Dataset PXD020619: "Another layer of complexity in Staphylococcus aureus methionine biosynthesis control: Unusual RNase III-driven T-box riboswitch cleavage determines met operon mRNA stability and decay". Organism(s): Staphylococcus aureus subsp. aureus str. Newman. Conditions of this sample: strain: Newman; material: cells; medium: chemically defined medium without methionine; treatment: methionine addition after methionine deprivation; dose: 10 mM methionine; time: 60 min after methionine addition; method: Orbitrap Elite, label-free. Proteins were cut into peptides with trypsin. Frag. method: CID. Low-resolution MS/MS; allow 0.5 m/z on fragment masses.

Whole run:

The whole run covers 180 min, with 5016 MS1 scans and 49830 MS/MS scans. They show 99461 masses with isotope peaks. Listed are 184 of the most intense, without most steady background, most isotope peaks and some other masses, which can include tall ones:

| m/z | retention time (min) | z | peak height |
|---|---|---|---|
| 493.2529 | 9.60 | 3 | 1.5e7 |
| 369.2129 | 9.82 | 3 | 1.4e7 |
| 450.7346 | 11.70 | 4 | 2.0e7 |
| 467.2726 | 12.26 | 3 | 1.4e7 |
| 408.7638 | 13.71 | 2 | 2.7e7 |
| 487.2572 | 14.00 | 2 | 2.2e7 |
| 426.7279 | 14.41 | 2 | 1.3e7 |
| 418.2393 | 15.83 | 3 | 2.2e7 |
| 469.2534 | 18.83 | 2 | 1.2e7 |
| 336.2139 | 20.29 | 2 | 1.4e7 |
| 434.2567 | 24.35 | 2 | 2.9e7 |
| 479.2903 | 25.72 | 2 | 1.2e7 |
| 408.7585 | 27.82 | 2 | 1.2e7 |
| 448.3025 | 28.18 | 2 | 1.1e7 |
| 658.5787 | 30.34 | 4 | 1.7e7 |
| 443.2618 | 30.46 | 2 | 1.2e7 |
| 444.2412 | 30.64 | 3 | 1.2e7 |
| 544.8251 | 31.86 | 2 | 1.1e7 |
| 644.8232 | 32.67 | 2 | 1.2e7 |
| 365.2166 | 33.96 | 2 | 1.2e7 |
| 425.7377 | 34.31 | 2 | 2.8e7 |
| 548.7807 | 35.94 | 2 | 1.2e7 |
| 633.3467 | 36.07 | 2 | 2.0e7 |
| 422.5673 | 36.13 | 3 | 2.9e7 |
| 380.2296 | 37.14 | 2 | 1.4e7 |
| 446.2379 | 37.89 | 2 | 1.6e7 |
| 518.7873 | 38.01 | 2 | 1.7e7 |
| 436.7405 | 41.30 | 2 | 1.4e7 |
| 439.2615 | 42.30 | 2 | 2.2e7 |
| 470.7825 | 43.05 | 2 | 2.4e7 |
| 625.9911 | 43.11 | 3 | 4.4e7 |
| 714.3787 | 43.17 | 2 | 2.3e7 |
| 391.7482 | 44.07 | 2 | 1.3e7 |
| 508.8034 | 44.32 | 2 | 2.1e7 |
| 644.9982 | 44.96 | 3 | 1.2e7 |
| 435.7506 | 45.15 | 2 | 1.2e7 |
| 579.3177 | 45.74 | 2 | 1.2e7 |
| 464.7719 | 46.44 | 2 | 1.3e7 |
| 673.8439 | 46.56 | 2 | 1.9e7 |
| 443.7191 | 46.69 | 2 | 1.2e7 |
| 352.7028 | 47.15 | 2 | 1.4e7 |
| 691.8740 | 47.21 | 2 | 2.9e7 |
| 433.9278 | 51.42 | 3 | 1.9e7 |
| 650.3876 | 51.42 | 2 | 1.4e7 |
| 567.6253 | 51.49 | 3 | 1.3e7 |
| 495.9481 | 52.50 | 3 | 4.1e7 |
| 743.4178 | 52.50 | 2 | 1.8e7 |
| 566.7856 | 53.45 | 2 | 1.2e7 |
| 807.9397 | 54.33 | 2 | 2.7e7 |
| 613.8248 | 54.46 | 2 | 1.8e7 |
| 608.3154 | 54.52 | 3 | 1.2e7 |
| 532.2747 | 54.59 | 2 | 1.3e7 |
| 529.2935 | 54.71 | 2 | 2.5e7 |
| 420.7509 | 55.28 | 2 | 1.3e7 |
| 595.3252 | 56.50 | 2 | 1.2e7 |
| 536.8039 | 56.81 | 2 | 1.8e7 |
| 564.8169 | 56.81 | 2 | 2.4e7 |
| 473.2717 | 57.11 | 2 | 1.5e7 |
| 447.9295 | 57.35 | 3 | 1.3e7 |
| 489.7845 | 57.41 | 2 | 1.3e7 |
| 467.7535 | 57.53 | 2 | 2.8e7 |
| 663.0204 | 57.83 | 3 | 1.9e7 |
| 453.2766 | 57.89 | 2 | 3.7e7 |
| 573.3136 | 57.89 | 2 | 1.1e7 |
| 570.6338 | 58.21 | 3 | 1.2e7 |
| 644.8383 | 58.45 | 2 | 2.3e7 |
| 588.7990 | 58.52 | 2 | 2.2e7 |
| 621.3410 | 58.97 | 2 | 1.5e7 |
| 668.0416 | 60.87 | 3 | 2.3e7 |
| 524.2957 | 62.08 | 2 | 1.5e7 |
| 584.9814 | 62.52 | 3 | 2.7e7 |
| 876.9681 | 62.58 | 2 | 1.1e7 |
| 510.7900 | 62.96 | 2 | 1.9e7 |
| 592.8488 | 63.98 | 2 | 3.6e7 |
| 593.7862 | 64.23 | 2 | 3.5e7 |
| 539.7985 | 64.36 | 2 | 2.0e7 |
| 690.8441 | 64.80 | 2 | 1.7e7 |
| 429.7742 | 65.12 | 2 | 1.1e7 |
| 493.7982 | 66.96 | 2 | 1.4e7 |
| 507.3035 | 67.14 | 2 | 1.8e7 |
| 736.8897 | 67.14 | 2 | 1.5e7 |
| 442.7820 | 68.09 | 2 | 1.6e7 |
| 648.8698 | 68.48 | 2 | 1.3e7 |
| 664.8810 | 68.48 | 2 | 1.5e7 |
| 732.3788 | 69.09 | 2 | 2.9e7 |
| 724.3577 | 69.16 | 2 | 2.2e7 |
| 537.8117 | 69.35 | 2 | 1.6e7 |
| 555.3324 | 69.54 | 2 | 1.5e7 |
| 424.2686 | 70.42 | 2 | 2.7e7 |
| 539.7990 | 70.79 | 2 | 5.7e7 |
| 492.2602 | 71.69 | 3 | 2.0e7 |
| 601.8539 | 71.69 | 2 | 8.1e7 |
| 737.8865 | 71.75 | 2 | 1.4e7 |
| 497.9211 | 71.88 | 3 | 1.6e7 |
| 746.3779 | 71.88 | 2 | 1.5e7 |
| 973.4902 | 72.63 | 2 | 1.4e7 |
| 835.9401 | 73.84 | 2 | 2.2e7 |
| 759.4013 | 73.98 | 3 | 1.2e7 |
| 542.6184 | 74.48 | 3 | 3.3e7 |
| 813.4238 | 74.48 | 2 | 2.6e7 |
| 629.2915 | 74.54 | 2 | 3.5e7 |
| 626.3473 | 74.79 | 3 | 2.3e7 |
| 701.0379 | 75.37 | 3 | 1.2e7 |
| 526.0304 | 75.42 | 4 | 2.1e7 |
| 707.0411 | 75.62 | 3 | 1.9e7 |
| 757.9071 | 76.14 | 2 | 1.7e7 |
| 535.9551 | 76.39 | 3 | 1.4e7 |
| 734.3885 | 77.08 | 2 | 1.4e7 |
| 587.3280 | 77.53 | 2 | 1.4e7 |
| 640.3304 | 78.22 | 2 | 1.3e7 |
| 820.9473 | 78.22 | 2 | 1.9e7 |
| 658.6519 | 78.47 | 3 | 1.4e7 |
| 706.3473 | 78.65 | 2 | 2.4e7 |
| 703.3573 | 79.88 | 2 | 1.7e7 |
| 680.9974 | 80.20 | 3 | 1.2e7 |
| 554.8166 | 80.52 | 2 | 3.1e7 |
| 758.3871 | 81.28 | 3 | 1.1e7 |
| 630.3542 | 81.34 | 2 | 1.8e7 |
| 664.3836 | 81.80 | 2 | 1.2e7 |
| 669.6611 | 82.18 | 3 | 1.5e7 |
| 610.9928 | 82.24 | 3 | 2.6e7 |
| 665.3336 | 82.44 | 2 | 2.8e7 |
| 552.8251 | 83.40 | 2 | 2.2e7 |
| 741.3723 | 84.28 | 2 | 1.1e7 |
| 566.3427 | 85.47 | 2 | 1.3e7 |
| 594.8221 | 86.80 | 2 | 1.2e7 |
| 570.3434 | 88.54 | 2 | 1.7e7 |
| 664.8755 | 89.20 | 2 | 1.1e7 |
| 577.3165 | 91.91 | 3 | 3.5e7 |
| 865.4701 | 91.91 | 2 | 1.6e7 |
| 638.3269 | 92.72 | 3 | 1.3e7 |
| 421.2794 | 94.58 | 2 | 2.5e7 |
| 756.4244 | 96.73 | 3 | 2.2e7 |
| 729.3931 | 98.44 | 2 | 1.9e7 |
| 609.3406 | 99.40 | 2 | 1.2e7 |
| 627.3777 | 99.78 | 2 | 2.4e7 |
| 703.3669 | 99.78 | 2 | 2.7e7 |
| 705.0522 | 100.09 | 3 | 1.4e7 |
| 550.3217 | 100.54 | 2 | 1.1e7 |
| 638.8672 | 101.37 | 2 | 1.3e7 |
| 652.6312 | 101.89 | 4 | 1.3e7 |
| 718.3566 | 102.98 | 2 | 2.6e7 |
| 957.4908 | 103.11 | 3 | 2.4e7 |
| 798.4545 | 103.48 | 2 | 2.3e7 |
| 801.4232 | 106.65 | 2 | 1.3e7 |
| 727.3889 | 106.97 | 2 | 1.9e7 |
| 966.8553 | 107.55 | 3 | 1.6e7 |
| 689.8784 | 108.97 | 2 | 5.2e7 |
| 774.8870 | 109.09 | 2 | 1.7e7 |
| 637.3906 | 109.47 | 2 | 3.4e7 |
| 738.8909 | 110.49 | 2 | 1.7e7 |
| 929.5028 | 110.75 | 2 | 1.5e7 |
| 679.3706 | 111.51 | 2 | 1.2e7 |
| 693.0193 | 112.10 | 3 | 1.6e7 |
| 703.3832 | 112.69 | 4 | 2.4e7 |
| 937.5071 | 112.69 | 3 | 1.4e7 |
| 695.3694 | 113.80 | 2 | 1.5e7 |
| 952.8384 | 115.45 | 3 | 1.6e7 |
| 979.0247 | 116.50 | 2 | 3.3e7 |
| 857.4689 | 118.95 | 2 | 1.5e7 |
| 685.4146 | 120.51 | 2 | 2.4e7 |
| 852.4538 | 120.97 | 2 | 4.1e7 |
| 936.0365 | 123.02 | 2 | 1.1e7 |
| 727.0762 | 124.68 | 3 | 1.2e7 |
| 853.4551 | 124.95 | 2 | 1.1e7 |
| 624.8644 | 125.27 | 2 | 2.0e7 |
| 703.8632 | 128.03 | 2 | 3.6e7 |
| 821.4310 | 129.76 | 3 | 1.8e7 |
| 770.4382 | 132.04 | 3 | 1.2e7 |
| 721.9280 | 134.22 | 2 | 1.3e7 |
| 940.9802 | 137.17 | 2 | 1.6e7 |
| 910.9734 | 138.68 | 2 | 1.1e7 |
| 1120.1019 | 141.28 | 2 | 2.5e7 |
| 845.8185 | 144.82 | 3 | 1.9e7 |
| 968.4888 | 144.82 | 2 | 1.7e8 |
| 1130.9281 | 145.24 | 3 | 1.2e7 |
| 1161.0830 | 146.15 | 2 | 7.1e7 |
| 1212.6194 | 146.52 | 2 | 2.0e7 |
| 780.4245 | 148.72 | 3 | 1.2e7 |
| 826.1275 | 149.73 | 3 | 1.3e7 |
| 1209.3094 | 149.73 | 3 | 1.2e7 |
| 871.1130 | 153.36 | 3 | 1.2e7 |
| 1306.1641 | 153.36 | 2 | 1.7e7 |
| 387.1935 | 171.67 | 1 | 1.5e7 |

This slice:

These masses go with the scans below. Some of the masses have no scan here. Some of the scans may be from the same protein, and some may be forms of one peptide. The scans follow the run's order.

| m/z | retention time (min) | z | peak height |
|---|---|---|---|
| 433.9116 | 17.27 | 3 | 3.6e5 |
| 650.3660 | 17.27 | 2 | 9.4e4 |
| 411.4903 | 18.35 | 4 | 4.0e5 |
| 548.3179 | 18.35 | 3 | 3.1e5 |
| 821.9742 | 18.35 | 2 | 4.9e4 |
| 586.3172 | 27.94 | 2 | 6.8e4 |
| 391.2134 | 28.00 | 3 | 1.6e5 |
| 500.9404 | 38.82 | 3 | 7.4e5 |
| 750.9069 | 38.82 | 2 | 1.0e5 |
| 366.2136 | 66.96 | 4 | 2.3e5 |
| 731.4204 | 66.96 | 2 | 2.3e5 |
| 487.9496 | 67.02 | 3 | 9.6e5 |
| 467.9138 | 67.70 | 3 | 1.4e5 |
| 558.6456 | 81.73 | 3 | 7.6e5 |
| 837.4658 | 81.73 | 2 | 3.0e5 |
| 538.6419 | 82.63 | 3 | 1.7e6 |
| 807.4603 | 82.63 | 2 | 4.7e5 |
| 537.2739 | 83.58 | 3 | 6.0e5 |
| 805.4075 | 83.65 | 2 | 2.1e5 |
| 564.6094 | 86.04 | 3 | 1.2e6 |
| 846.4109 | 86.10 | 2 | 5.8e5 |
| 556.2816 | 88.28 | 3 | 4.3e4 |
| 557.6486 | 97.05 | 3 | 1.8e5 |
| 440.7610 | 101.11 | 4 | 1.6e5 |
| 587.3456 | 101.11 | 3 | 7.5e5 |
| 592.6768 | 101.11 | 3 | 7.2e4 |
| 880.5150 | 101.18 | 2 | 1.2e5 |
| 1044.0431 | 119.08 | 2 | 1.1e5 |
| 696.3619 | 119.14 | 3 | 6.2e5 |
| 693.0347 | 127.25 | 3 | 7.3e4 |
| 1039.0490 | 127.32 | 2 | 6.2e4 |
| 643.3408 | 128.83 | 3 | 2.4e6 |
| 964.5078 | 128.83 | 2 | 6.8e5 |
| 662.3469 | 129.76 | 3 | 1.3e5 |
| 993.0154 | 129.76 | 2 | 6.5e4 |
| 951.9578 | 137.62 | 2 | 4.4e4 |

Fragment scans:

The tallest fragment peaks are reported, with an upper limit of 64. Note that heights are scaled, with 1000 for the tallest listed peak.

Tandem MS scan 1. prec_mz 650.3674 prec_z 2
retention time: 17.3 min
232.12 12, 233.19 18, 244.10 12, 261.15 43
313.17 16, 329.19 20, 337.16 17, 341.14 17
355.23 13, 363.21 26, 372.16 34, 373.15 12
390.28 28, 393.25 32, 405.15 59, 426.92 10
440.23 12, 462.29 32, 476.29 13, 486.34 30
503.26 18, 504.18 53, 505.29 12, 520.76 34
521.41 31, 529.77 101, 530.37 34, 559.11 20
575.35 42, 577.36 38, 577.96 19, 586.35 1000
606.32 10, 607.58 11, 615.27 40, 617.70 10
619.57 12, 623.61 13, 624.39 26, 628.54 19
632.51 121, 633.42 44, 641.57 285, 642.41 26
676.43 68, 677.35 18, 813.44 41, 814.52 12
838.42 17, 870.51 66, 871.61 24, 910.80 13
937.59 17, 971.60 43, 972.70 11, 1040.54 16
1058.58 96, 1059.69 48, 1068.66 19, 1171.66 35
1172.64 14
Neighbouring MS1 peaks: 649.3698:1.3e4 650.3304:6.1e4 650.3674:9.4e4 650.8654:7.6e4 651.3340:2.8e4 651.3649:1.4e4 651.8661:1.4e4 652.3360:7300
Match: KLSTGHTLVMGR (probable)
Fragment assignments: 329.19 (b3+); 363.21 (y3+); 462.29 (y4+); 486.34 (y9++); 520.76 (y10-H2O++); 529.77 (y10++); 575.35 (y5+); 577.36 (y11-H2O++); 586.35 (y11++); 624.39 (b6+); 641.57 (parent-H2O++); 676.43 (y6+); 677.35 (y6+ isotope); 813.44 (y7+); 814.52 (y7+ isotope); 870.51 (y8+); 871.61 (y8+ isotope); 937.59 (b9+); 971.60 (y9+); 972.70 (y9+ isotope); 1058.58 (y10+); 1059.69 (y10+ isotope); 1068.66 (b10+); 1171.66 (y11+); 1172.64 (y11+ isotope)

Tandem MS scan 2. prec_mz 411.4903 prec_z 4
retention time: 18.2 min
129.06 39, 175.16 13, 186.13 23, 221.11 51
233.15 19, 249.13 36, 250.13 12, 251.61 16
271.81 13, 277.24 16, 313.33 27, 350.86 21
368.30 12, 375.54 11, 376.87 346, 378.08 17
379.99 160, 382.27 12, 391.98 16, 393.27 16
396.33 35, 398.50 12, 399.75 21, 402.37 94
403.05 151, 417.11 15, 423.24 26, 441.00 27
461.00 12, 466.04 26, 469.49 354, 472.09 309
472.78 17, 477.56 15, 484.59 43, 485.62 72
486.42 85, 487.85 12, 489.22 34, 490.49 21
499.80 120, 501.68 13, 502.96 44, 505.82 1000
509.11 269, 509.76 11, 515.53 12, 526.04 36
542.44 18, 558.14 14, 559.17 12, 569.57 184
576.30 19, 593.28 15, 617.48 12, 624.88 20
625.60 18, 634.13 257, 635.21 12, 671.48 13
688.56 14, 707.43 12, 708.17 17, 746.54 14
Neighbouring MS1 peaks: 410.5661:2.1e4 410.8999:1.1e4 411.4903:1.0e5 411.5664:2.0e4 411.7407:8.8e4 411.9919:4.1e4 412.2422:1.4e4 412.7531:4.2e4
Match: KTFESIGKPLPNRR (confident)
Fragment assignments: 376.87 (y6++); 379.99 (y10+++); 441.00 (y7++); 469.49 (y8++); 472.09 (y12+++); 489.22 (b4-NH3+); 499.80 (y13-H2O+++); 505.82 (y13+++); 526.04 (y9++); 569.57 (y10++); 624.88 (y11-H2O++); 634.13 (y11++)

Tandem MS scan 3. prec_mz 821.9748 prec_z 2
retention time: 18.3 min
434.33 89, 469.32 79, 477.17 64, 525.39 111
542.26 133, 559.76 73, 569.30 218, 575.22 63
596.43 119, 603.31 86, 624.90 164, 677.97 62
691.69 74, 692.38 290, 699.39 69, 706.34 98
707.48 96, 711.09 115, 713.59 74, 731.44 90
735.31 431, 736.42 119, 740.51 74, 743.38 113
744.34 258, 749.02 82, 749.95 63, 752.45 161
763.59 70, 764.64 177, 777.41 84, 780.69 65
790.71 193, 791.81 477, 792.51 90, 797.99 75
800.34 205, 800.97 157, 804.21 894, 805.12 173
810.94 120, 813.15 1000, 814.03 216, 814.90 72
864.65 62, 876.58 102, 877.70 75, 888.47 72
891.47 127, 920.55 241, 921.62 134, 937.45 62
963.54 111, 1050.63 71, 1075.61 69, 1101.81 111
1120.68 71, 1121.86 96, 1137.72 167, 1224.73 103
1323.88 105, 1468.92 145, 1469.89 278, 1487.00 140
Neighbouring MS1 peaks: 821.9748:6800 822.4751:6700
Match: KTFESIGKPLPNRR (confident)
Fragment assignments: 469.32 (y8++); 542.26 (y4+); 569.30 (y10++); 575.22 (b5-H2O+); 706.34 (b6+); 749.02 (y13-H2O++); 752.45 (y6+); 763.59 (b7+); 813.15 (parent-H2O++); 891.47 (b8+); 920.55 (y8-NH3+); 921.62 (y8-NH3+ isotope); 937.45 (y8+); 1050.63 (y9+); 1120.68 (y10-NH3+); 1137.72 (y10+); 1468.92 (b13+)

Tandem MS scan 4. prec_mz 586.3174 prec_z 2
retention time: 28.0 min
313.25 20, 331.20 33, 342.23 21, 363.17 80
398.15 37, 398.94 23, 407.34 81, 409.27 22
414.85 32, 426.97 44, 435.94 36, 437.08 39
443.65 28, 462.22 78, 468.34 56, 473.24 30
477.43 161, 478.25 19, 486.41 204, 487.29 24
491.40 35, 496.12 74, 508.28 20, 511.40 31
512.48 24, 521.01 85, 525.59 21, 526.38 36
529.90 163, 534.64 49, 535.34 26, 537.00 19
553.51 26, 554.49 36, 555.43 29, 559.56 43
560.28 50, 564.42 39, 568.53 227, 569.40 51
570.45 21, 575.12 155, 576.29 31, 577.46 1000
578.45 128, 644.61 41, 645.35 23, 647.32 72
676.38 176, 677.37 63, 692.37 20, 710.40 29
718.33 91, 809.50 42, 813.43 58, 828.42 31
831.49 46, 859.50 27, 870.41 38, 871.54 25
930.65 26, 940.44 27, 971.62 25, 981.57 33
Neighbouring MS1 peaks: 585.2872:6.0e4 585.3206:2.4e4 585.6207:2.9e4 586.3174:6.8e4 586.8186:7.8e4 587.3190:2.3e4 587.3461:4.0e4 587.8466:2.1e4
Compared with scan 1, this peptide measures about 128.10 Da lighter. The peaks in common include scan 1's y3+, y4+, y6+, y7+, y8+, y9++ and y10++. Moved by the same mass: that scan's b9+ to 809.50 (b8+ here), b10+ to 940.44 (b9+ here).
Match: LSTGHTLVMGR (confident)
Fragment assignments: 331.20 (a4+); 363.17 (y3+); 407.34 (y7++); 462.22 (y4+); 477.43 (y9-H2O++); 478.25 (b5-H2O+); 486.41 (y9++); 521.01 (y10-H2O++); 529.90 (y10++); 577.46 (parent-H2O++); 676.38 (y6+); 677.37 (y6+ isotope); 692.37 (b7-H2O+); 710.40 (b7+); 809.50 (b8+); 813.43 (y7+); 870.41 (y8+); 871.54 (y8+ isotope); 940.44 (b9+)

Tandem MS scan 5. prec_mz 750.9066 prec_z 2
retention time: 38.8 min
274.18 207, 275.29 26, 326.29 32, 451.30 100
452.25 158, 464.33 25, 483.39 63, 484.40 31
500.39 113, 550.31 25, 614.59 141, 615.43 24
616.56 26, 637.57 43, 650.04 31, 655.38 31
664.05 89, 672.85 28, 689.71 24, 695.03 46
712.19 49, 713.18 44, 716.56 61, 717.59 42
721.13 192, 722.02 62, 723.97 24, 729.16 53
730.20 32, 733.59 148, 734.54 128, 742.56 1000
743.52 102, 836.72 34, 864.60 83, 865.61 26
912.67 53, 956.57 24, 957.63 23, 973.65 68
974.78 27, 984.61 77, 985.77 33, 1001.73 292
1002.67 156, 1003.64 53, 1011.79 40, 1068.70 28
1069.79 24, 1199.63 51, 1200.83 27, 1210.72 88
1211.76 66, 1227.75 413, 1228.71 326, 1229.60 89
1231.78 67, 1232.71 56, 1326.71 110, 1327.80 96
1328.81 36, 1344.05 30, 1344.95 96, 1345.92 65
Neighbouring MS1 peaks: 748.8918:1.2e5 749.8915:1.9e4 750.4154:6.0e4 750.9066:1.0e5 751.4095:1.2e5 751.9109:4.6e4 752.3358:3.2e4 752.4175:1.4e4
Match: RIYGVQFHPEVR (confident)
Fragment assignments: 274.18 (y2+); 483.39 (y4-NH3+); 500.39 (y4+); 614.59 (b10++); 616.56 (y10++); 637.57 (y5+); 664.05 (b11++ or y11-H2O++); 864.60 (b7+); 865.61 (b7+ isotope); 912.67 (y7+); 973.65 (a8+); 984.61 (b8-NH3+); 985.77 (b8-NH3+ isotope); 1001.73 (b8+); 1002.67 (b8+ isotope); 1011.79 (y8+); 1068.70 (y9+); 1210.72 (b10-NH3+); 1211.76 (b10-NH3+ isotope); 1227.75 (b10+); 1228.71 (b10+ isotope); 1231.78 (y10+); 1232.71 (y10+ isotope); 1326.71 (b11+); 1327.80 (b11+ isotope); 1344.95 (y11+); 1345.92 (y11+ isotope)

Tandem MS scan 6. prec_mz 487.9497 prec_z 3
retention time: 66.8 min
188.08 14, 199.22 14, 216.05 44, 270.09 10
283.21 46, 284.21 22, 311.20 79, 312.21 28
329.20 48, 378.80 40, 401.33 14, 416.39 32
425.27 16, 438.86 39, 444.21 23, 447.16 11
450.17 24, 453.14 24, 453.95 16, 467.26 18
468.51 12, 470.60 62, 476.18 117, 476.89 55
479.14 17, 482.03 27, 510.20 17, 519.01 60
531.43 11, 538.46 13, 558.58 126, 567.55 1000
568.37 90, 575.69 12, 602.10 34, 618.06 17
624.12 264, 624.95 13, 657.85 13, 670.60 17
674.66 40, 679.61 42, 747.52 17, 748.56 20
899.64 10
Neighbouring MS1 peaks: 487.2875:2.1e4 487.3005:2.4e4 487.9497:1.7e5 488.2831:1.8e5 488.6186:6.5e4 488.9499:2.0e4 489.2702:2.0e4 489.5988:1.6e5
Match: NTIPHTFLHLIR (confident)
Fragment assignments: 216.05 (b2+); 311.20 (b3-H2O+); 329.20 (b3+); 378.80 (y9+++); 416.39 (y10+++); 482.03 (parent-H2O+++); 519.01 (y8++); 558.58 (y9-H2O++); 567.55 (y9++); 624.12 (y10++); 674.66 (y11++)

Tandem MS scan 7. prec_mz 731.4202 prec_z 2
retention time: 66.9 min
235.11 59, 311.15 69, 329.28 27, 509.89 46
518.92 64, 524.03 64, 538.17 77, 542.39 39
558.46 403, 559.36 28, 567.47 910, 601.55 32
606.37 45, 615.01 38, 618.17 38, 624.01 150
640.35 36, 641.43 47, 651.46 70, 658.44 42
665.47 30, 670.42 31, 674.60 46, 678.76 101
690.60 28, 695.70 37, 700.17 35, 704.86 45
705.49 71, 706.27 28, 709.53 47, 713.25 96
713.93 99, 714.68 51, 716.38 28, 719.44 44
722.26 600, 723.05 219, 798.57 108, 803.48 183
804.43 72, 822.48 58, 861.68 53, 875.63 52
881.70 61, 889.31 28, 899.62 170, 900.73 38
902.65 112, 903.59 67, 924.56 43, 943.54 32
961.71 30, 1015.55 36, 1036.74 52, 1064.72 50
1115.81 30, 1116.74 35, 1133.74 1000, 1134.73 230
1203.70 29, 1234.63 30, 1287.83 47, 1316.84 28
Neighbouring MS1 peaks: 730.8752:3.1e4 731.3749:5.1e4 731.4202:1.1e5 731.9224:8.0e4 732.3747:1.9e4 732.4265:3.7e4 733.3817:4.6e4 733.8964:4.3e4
Same neutral mass as scan 6, at another charge and at about the same time. The peaks in common include that scan's b3+, y8++, y9++, y10++ and y11++.
Match: NTIPHTFLHLIR (confident)
Fragment assignments: 311.15 (b3-H2O+); 329.28 (b3+); 518.92 (y8++); 558.46 (y9-H2O++); 567.47 (y9++); 624.01 (y10++); 651.46 (y5+); 674.60 (y11++); 722.26 (parent-H2O++); 798.57 (y6+); 899.62 (y7+); 900.73 (y7+ isotope); 924.56 (b8+); 1036.74 (y8+); 1116.74 (y9-NH3+); 1133.74 (y9+); 1134.73 (y9+ isotope); 1287.83 (b11+)

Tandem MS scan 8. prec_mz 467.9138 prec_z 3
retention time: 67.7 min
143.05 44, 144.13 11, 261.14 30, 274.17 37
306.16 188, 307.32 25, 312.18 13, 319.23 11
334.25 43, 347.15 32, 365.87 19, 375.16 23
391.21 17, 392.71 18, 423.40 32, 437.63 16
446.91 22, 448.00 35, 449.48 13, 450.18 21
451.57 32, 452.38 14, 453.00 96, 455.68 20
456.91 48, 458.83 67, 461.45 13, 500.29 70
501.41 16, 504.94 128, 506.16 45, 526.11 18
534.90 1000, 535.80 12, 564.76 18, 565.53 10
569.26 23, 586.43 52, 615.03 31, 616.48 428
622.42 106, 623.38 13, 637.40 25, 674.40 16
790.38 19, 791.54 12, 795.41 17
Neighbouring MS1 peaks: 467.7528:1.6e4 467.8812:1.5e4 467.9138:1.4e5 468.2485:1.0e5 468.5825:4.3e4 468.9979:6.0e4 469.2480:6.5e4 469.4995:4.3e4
Relative to scan 5, the neutral mass is about 99.08 Da lighter. The peaks in common include that scan's y2+, y5+ and y10++.
Match: (cam)-IYGVQFHPEVR (likely)
Fragment assignments: 143.05 (a1+); 274.17 (y2+); 306.16 (a2+); 334.25 (b2+); 456.91 (y7++); 534.90 (y9++); 616.48 (y10++); 637.40 (y5+)

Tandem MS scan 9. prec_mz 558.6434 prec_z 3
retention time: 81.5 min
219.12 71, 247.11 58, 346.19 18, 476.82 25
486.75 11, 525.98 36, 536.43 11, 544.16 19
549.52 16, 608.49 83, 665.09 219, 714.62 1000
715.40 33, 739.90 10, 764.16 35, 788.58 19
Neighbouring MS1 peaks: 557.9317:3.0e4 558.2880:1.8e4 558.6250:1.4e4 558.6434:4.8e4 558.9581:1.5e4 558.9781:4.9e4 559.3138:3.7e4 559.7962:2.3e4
Match: FVVIQDQALRDELK (probable)
Fragment assignments: 219.12 (a2+); 247.11 (b2+); 346.19 (b3+); 476.82 (y12+++); 608.49 (y10++); 665.09 (y11++); 714.62 (y12++); 764.16 (y13++)

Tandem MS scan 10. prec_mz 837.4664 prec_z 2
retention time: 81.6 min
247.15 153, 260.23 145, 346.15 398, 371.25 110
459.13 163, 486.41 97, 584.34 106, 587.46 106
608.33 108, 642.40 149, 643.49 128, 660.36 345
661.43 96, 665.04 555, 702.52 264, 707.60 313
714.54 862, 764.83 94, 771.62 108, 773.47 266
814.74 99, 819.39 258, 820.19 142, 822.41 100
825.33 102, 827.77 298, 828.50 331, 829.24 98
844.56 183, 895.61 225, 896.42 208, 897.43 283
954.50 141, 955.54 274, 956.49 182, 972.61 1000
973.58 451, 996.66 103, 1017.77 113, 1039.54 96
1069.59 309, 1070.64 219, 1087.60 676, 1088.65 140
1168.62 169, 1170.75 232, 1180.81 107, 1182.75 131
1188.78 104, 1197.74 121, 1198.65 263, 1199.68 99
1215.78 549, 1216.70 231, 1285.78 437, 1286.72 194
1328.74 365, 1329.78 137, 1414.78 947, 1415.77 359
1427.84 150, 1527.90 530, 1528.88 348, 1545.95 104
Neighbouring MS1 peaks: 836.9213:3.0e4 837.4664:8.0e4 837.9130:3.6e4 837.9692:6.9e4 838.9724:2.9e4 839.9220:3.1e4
Same neutral mass as scan 9, in a different charge state and at about the same time. The peaks in common include scan 9's b2+, b3+, y10++, y11++ and y12++.
Match: FVVIQDQALRDELK (confident)
Fragment assignments: 247.15 (b2+); 260.23 (y2+); 346.15 (b3+); 371.25 (y3-H2O+); 587.46 (b5+); 608.33 (y10++); 642.40 (y5-H2O+); 660.36 (y5+); 661.43 (y5+ isotope); 665.04 (y11++); 702.52 (b6+); 714.54 (y12++); 773.47 (y6+); 828.50 (parent-H2O++); 844.56 (y7+); 955.54 (y8-NH3+); 956.49 (y8-NH3+ isotope); 972.61 (y8+); 973.58 (y8+ isotope); 996.66 (b9-H2O+); 1087.60 (y9+); 1088.65 (y9+ isotope); 1170.75 (b10+); 1198.65 (y10-NH3+); 1199.68 (y10-NH3+ isotope); 1215.78 (y10+); 1216.70 (y10+ isotope); 1285.78 (b11+); 1286.72 (b11+ isotope); 1328.74 (y11+); 1329.78 (y11+ isotope); 1414.78 (b12+); 1415.77 (b12+ isotope); 1427.84 (y12+); 1527.90 (b13+); 1528.88 (b13+ isotope)

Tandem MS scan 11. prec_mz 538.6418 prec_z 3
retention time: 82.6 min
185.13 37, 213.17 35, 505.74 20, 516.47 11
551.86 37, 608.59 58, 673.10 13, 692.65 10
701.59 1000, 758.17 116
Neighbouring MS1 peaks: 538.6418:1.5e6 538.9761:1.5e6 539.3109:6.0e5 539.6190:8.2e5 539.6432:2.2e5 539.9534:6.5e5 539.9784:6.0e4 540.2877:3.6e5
Match: VLGEITEDKLEIVR (probable)
Fragment assignments: 185.13 (a2+); 213.17 (b2+); 551.86 (y9++); 608.59 (y10++); 701.59 (y12++); 758.17 (y13++)

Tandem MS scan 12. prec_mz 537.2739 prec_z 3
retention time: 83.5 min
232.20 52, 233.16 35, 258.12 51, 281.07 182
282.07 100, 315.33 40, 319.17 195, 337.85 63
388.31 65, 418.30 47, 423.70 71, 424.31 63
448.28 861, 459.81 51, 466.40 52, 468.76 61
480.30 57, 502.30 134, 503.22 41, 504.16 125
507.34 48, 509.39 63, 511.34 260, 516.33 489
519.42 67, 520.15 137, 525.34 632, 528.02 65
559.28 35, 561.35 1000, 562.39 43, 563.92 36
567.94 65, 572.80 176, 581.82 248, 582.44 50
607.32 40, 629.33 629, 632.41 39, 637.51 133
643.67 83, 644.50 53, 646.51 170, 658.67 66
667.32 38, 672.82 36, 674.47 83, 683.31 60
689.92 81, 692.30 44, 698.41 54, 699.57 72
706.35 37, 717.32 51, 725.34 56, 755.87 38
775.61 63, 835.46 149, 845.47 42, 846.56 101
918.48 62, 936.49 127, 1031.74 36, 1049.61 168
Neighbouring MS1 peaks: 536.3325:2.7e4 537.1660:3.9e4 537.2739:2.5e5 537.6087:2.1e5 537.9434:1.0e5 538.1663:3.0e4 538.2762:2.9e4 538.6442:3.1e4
Match: VSKEDFETILESGR (confident)
Fragment assignments: 232.20 (y2+); 315.33 (b3+); 319.17 (y3+); 388.31 (y7++); 418.30 (b7++); 448.28 (y4+); 468.76 (b8++); 516.33 (b9-H2O++); 525.34 (b9++); 559.28 (b5+); 561.35 (y5+); 562.39 (y5+ isotope); 572.80 (b10-H2O++); 581.82 (b10++); 637.51 (b11-H2O++); 646.51 (b11++); 674.47 (y6+); 689.92 (b12++); 706.35 (b6+); 755.87 (y13++); 775.61 (y7+); 835.46 (b7+); 918.48 (b8-H2O+); 936.49 (b8+); 1049.61 (b9+)

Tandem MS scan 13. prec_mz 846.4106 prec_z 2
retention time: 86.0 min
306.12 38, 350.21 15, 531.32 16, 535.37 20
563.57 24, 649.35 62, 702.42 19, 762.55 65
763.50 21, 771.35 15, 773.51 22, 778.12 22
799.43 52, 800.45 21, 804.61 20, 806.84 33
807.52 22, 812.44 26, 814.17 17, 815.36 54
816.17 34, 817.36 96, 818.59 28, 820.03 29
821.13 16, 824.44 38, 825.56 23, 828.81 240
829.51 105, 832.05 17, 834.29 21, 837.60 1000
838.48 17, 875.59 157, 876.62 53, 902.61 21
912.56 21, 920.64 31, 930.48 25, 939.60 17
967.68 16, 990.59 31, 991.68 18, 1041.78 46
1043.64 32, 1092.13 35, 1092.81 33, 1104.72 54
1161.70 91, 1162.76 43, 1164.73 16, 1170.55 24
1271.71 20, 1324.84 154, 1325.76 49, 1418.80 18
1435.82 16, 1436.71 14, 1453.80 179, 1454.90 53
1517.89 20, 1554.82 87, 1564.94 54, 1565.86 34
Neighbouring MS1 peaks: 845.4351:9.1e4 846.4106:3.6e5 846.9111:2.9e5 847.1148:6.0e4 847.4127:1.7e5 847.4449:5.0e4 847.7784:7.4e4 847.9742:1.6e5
Match: HTEYGNDLLNNFVR (confident)
Fragment assignments: 350.21 (b3-H2O+); 531.32 (b4+); 535.37 (y4+); 649.35 (y5+); 762.55 (y6+); 763.50 (y6+ isotope); 778.12 (y13++); 799.43 (b7-H2O+); 817.36 (b7+); 837.60 (parent-H2O++); 875.59 (y7+); 876.62 (y7+ isotope); 912.56 (b8-H2O+); 930.48 (b8+); 990.59 (y8+); 991.68 (y8+ isotope); 1043.64 (b9+); 1104.72 (y9+); 1161.70 (y10+); 1162.76 (y10+ isotope); 1271.71 (b11+); 1324.84 (y11+); 1325.76 (y11+ isotope); 1418.80 (b12+); 1435.82 (y12-H2O+); 1453.80 (y12+); 1454.90 (y12+ isotope); 1517.89 (b13+); 1554.82 (y13+)

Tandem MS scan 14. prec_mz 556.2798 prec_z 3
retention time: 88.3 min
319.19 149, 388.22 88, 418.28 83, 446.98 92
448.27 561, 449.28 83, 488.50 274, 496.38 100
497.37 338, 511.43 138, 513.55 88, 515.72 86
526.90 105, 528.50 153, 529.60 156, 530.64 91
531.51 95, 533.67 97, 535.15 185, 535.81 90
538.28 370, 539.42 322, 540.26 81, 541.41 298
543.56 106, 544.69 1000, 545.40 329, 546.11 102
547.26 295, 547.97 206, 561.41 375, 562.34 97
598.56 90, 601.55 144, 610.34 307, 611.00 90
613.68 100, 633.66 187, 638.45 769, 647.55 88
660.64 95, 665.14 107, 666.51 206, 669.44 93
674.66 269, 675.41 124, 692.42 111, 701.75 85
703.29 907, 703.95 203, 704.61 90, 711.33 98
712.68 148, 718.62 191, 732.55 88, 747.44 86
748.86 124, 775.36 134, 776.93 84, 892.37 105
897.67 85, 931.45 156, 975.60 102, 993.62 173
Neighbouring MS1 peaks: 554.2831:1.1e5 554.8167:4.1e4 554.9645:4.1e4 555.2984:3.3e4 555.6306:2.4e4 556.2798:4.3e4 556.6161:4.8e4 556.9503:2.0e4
Compared with scan 12, this peptide measures about 57.02 Da heavier. Recurring here: that scan's y3+, y4+, y5+ and y7++. Shifted by that mass, divided by the ion's charge: scan 12's b7+ to 892.37, b7++ to 446.98, b8+ to 993.62, b8++ to 497.37, b10++ to 610.34.
Match: (cam)-VSKEDFETILESGR (possible); else VSK(cam)EDFETILESGR (unlikely)
Localization is not certain.
Fragment assignments (best match): 319.19 (y3+); 388.22 (y7++); 446.98 (b7++); 448.27 (y4+); 449.28 (y4+ isotope); 497.37 (b8++); 561.41 (y5+); 562.34 (y5+ isotope); 610.34 (b10++); 712.68 (y12++); 718.62 (b12++); 892.37 (b7+); 993.62 (b8+)

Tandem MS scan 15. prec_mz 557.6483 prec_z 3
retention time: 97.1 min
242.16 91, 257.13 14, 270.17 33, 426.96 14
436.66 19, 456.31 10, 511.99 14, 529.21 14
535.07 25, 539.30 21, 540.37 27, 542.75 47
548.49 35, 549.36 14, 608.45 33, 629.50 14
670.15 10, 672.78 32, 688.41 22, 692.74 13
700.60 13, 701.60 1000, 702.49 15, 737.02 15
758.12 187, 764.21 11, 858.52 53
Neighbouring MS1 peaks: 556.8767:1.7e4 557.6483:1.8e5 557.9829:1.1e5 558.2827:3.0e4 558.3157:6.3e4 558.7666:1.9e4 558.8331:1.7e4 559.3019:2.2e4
Compared with scan 11, this peptide measures about 57.02 Da heavier. Recurring here: scan 11's y10++, y12++ and y13++. Shifted by that mass: that scan's b2+ to 270.17.
Match: (cam)-VLGEITEDKLEIVR (probable)
Fragment assignments: 242.16 (a2+); 270.17 (b2+); 542.75 (y9-H2O++); 608.45 (y10++); 672.78 (y11++); 701.60 (y12++); 758.12 (y13++)

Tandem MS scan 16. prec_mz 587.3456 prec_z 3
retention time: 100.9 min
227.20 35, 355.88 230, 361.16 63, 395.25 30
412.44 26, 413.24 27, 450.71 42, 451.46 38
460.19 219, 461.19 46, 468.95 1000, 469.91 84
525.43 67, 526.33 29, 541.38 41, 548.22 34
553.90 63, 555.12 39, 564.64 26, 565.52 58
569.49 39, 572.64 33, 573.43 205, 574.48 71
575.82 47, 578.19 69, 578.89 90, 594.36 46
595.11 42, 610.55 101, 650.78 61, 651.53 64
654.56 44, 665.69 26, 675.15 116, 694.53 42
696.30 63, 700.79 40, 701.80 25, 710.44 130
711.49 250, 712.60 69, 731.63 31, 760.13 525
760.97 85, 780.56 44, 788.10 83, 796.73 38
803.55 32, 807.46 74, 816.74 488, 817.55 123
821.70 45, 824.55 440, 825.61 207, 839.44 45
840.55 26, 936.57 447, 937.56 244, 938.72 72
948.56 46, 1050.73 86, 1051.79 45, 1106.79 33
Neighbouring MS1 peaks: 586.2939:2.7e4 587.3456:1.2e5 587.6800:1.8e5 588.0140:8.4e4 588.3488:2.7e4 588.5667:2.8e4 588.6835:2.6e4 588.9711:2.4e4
Match: KLGIELGIPEHLVWR (confident)
Fragment assignments: 355.88 (y5++); 361.16 (y2+); 412.44 (b4+); 468.95 (y7++); 525.43 (y8++); 541.38 (b5+); 553.90 (y9++); 573.43 (y4+); 574.48 (y4+ isotope); 594.36 (b11++); 610.55 (y10++); 654.56 (b6+); 675.15 (y11++); 710.44 (y5+); 711.49 (b7+); 712.60 (b7+ isotope); 731.63 (y12++); 760.13 (y13++); 816.74 (y14++); 824.55 (b8+); 825.61 (b8+ isotope); 839.44 (y6+); 840.55 (y6+ isotope); 936.57 (y7+); 937.56 (y7+ isotope); 1050.73 (b10+); 1051.79 (b10+ isotope); 1106.79 (y9+)

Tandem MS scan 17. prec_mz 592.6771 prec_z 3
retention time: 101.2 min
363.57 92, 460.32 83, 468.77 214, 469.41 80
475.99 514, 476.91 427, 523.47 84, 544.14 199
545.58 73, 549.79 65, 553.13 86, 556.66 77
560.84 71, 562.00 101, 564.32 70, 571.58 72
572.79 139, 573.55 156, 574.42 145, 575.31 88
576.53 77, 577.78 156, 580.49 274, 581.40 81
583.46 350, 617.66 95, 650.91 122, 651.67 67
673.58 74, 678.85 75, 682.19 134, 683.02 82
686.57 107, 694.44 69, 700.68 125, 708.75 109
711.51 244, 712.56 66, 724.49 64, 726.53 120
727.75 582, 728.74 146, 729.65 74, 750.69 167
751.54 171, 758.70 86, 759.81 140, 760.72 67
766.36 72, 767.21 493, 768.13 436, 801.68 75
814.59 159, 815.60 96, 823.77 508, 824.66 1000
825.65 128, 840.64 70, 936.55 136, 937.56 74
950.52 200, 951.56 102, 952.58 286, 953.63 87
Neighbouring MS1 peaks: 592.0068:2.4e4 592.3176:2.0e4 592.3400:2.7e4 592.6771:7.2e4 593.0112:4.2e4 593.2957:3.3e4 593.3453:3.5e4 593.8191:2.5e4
Compared with scan 16, the neutral mass is about 15.99 Da heavier. The peaks in common include that scan's b7+. Moved by the same mass, divided by the ion's charge: scan 16's y5+ to 726.53, y7+ to 952.58, y9++ to 562.00.
Match: KLGIELGIPEHLVW(ox)R (possible); else KLGIELGIPEH(ox)LVWR (unlikely)
Localization is not certain.
Fragment assignments (best match): 475.99 (y3+); 523.47 (b5-H2O+); 562.00 (y9++); 650.91 (b12++); 694.44 (b7-NH3+); 700.68 (b13++); 711.51 (b7+); 712.56 (b7+ isotope); 726.53 (y5+); 801.68 (b14++); 824.66 (y14++ or b8+); 952.58 (y7+); 953.63 (y7+ isotope)

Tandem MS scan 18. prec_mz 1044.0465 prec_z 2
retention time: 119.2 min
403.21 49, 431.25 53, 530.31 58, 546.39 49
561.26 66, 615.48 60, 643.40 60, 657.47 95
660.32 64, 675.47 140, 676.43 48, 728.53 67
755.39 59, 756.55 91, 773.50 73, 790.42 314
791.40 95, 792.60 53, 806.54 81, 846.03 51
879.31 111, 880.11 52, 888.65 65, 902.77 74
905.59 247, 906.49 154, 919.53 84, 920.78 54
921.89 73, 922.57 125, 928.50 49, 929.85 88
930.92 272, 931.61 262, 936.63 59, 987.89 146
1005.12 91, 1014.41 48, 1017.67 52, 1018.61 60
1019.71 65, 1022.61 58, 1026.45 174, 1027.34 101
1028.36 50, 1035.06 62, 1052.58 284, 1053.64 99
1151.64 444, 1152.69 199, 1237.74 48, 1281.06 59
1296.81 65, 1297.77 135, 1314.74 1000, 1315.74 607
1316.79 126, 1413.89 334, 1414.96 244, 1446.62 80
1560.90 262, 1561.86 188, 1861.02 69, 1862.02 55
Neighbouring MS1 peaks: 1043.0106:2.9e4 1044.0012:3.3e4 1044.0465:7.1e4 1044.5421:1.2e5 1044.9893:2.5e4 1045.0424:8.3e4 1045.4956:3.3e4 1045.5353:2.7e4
Match: IIGNEFVYVFDDEASKLK (probable)
Fragment assignments: 546.39 (y5+); 657.47 (y6-H2O+ or b6-NH3+); 675.47 (y6+); 676.43 (y6+ isotope); 755.39 (b7-H2O+); 756.55 (b7-NH3+); 790.42 (y7+); 791.40 (y7+ isotope); 888.65 (y8-NH3+); 902.77 (y15++); 905.59 (y8+); 906.49 (y8+ isotope); 919.53 (b8-NH3+); 930.92 (y16++); 936.63 (b8+); 987.89 (y17++); 1017.67 (b9-H2O+); 1018.61 (b9-NH3+); 1035.06 (parent-H2O++); 1052.58 (y9+); 1053.64 (y9+ isotope); 1151.64 (y10+); 1152.69 (y10+ isotope); 1296.81 (y11-H2O+); 1297.77 (b11+); 1314.74 (y11+); 1315.74 (y11+ isotope); 1413.89 (y12+); 1414.96 (y12+ isotope); 1560.90 (y13+); 1561.86 (y13+ isotope); 1861.02 (y16+); 1862.02 (y16+ isotope)

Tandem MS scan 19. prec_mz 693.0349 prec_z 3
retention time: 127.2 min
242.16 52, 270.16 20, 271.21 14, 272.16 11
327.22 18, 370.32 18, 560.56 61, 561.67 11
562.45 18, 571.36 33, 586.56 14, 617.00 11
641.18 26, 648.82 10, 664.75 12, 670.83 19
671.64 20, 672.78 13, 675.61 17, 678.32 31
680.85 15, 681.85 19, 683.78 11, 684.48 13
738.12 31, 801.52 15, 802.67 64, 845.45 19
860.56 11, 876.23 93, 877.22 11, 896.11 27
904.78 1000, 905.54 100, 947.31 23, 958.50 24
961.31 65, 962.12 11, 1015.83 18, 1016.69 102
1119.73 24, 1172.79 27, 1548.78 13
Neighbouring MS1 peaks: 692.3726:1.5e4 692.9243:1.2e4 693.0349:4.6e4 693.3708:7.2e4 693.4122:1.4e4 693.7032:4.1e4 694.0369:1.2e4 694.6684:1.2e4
Match: (cam)-VIGFENQLPWHLPNDLK (probable)
Fragment assignments: 560.56 (y9++); 641.18 (y16+++); 802.67 (y13++); 876.23 (y14++); 904.78 (y15++); 958.50 (b8+); 961.31 (y16++); 1119.73 (y9+)

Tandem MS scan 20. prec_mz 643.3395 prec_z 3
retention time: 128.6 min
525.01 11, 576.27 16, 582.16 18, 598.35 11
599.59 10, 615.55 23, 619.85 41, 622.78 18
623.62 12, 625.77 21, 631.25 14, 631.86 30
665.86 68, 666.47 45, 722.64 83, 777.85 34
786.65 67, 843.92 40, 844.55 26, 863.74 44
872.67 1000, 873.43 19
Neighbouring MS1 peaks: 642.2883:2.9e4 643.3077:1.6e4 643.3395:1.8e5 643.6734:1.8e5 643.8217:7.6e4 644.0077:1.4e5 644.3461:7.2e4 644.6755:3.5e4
Match: AIGDQLTC(cam)IFVDHGLLR (probable)
Fragment assignments: 615.55 (y10++); 619.85 (y16+++); 665.86 (y11++); 722.64 (y12++); 786.65 (y13++); 843.92 (y14++); 872.67 (y15++)

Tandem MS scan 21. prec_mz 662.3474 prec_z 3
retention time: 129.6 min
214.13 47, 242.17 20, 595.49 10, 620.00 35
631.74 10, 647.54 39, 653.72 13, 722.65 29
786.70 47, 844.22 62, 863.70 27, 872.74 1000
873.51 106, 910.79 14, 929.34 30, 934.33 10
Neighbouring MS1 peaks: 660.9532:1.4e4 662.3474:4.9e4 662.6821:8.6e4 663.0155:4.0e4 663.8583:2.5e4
Match: (cam)-AIGDQLTC(cam)IFVDHGLLR (unlikely)
Fragment assignments: 214.13 (a2+); 242.17 (b2+); 620.00 (y16+++); 722.65 (y12++); 786.70 (y13++); 844.22 (y14++); 863.70 (y15-H2O++); 872.74 (y15++); 929.34 (y16++)

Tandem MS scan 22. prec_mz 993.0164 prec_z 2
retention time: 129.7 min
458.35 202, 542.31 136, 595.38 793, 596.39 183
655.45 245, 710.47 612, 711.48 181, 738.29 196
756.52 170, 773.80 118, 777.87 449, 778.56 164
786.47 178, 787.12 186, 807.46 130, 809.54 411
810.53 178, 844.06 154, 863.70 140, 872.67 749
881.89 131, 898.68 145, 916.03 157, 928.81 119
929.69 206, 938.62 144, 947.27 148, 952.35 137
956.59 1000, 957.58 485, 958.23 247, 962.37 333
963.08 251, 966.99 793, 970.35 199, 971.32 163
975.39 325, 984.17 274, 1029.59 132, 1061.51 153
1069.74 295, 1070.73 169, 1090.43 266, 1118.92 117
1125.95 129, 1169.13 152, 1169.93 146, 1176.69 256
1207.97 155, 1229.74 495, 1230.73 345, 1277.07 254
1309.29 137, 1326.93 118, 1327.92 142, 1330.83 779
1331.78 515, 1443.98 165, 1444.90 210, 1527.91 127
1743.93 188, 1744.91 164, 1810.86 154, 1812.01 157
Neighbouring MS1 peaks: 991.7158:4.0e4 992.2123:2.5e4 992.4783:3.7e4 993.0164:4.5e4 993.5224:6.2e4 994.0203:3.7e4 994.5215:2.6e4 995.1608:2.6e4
Compared with scan 20, this peptide measures about 57.02 Da heavier. Shared peaks include scan 20's y13++, y14++ and y15++.
Match: (cam)-AIGDQLTC(cam)IFVDHGLLR (likely)
Fragment assignments: 458.35 (y4+); 542.31 (b5+); 595.38 (y5+); 596.39 (y5+ isotope); 655.45 (b6+); 710.47 (y6+); 711.48 (y6+ isotope); 756.52 (b7+); 786.47 (y13++); 809.54 (y7+); 810.53 (y7+ isotope); 844.06 (y14++); 863.70 (y15-H2O++); 872.67 (y15++); 938.62 (y8-H2O+); 956.59 (y8+); 957.58 (y8+ isotope); 984.17 (parent-H2O++); 1029.59 (b9+); 1069.74 (y9+); 1070.73 (y9+ isotope); 1176.69 (b10+); 1229.74 (y10+); 1230.73 (y10+ isotope); 1330.83 (y11+); 1331.78 (y11+ isotope); 1443.98 (y12+); 1527.91 (b13+); 1743.93 (y15+); 1744.91 (y15+ isotope); 1810.86 (b16+); 1812.01 (b16+ isotope)

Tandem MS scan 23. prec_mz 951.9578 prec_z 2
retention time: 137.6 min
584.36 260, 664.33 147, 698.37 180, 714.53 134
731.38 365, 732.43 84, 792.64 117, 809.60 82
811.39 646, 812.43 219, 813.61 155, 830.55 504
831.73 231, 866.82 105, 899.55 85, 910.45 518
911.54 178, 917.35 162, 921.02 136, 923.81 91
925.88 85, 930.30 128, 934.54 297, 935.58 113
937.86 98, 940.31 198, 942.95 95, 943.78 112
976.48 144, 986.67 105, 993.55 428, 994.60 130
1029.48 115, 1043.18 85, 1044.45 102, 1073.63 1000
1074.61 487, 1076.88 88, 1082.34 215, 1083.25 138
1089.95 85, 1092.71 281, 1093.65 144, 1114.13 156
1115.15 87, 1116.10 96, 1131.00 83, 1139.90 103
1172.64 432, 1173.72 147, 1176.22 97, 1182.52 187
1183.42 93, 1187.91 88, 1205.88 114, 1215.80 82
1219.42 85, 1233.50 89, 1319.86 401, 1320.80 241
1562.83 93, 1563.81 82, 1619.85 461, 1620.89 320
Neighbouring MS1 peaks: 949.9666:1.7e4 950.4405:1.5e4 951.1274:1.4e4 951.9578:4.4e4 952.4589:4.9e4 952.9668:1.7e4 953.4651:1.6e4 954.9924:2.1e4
Match: (cam)-IIGNEFVYVFDDEASK (likely)
Fragment assignments: 584.36 (b5+); 664.33 (y6+); 714.53 (b6-NH3+); 731.38 (b6+); 732.43 (b6+ isotope); 811.39 (y7+); 830.55 (b7+); 831.73 (b7+ isotope); 910.45 (y8+); 911.54 (y8+ isotope); 942.95 (parent-H2O++); 976.48 (b8-NH3+); 993.55 (b8+); 994.60 (b8+ isotope); 1073.63 (y9+); 1074.61 (y9+ isotope); 1092.71 (b9+); 1093.65 (b9+ isotope); 1172.64 (y10+); 1173.72 (y10+ isotope); 1319.86 (y11+); 1320.80 (y11+ isotope); 1562.83 (y13+); 1563.81 (y13+ isotope); 1619.85 (y14+); 1620.89 (y14+ isotope)

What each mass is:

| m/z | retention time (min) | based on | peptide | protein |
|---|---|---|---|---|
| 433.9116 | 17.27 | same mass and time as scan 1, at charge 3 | KLSTGHTLVMGR | folA |
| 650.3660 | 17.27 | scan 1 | KLSTGHTLVMGR | folA |
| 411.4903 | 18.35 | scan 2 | KTFESIGKPLPNRR | folA |
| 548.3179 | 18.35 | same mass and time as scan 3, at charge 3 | KTFESIGKPLPNRR | folA |
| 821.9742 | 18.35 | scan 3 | KTFESIGKPLPNRR | folA |
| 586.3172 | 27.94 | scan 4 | LSTGHTLVMGR | folA |
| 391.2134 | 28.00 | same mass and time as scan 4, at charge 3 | LSTGHTLVMGR | folA |
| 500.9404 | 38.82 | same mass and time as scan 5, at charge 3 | RIYGVQFHPEVR | guaA |
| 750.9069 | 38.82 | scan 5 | RIYGVQFHPEVR | guaA |
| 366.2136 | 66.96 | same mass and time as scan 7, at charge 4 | NTIPHTFLHLIR | folA |
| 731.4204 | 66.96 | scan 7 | NTIPHTFLHLIR | folA |
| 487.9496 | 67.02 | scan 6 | NTIPHTFLHLIR | folA |
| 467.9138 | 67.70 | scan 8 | (cam)-IYGVQFHPEVR (uncertain) | guaA, if the peptide is right |
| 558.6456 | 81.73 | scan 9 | FVVIQDQALRDELK | SAV2523 |
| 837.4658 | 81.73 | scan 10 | FVVIQDQALRDELK | SAV2523 |
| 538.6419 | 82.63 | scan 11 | VLGEITEDKLEIVR | guaA |
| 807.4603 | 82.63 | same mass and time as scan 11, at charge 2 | VLGEITEDKLEIVR | guaA |
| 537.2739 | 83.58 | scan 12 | VSKEDFETILESGR | SAV2523 |
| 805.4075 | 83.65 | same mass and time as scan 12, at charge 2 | VSKEDFETILESGR | SAV2523 |
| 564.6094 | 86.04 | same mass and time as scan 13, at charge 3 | HTEYGNDLLNNFVR | guaA |
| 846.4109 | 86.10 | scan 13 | HTEYGNDLLNNFVR | guaA |
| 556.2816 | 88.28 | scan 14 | (cam)-VSKEDFETILESGR (uncertain) | SAV2523, if the peptide is right |
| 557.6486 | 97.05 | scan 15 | (cam)-VLGEITEDKLEIVR | guaA |
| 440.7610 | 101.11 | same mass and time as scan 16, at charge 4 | KLGIELGIPEHLVWR | guaA |
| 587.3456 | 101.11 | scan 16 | KLGIELGIPEHLVWR | guaA |
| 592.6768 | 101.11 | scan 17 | KLGIELGIPEHLVW(ox)R (uncertain) | guaA, if the peptide is right |
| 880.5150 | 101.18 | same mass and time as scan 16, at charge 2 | KLGIELGIPEHLVWR | guaA |
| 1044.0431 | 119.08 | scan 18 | IIGNEFVYVFDDEASKLK | guaA |
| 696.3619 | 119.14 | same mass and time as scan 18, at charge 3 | IIGNEFVYVFDDEASKLK | guaA |
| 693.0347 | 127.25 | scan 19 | (cam)-VIGFENQLPWHLPNDLK | folA |
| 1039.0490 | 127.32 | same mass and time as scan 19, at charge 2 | (cam)-VIGFENQLPWHLPNDLK | folA |
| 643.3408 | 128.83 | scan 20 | AIGDQLTC(cam)IFVDHGLLR | guaA |
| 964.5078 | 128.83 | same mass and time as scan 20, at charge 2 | AIGDQLTC(cam)IFVDHGLLR | guaA |
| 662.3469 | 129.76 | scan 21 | (cam)-AIGDQLTC(cam)IFVDHGLLR (only a guess) | guaA, if the peptide is right |
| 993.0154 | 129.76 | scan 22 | (cam)-AIGDQLTC(cam)IFVDHGLLR (uncertain) | guaA, if the peptide is right |
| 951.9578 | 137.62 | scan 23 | (cam)-IIGNEFVYVFDDEASK (uncertain) | guaA, if the peptide is right |

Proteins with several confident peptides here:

- Scans 1, 2, 3, 4, 6, 7 and 19: 5 peptides of Dihydrofolate reductase (folA, P0A017). These scans cover residues 14-30, 34-59 and 146-157 of its 159 residues.
- Scans 5, 11, 13, 15, 16, 18 and 20: 6 peptides of GMP synthase [glutamine-hydrolyzing] (guaA, A6QE71). These scans cover residues 165-190, 241-257, 301-318, 374-388 and 400-413 of its 513 residues. Scans 8, 17, 21, 22 and 23 may belong here too.
- Scans 9, 10 and 12: 2 peptides of Putative NAD(P)H nitroreductase SAV2523 (SAV2523, Q99RB2). These scans cover residues 27-40 and 53-66 of its 223 residues. Scan 14 may belong here too.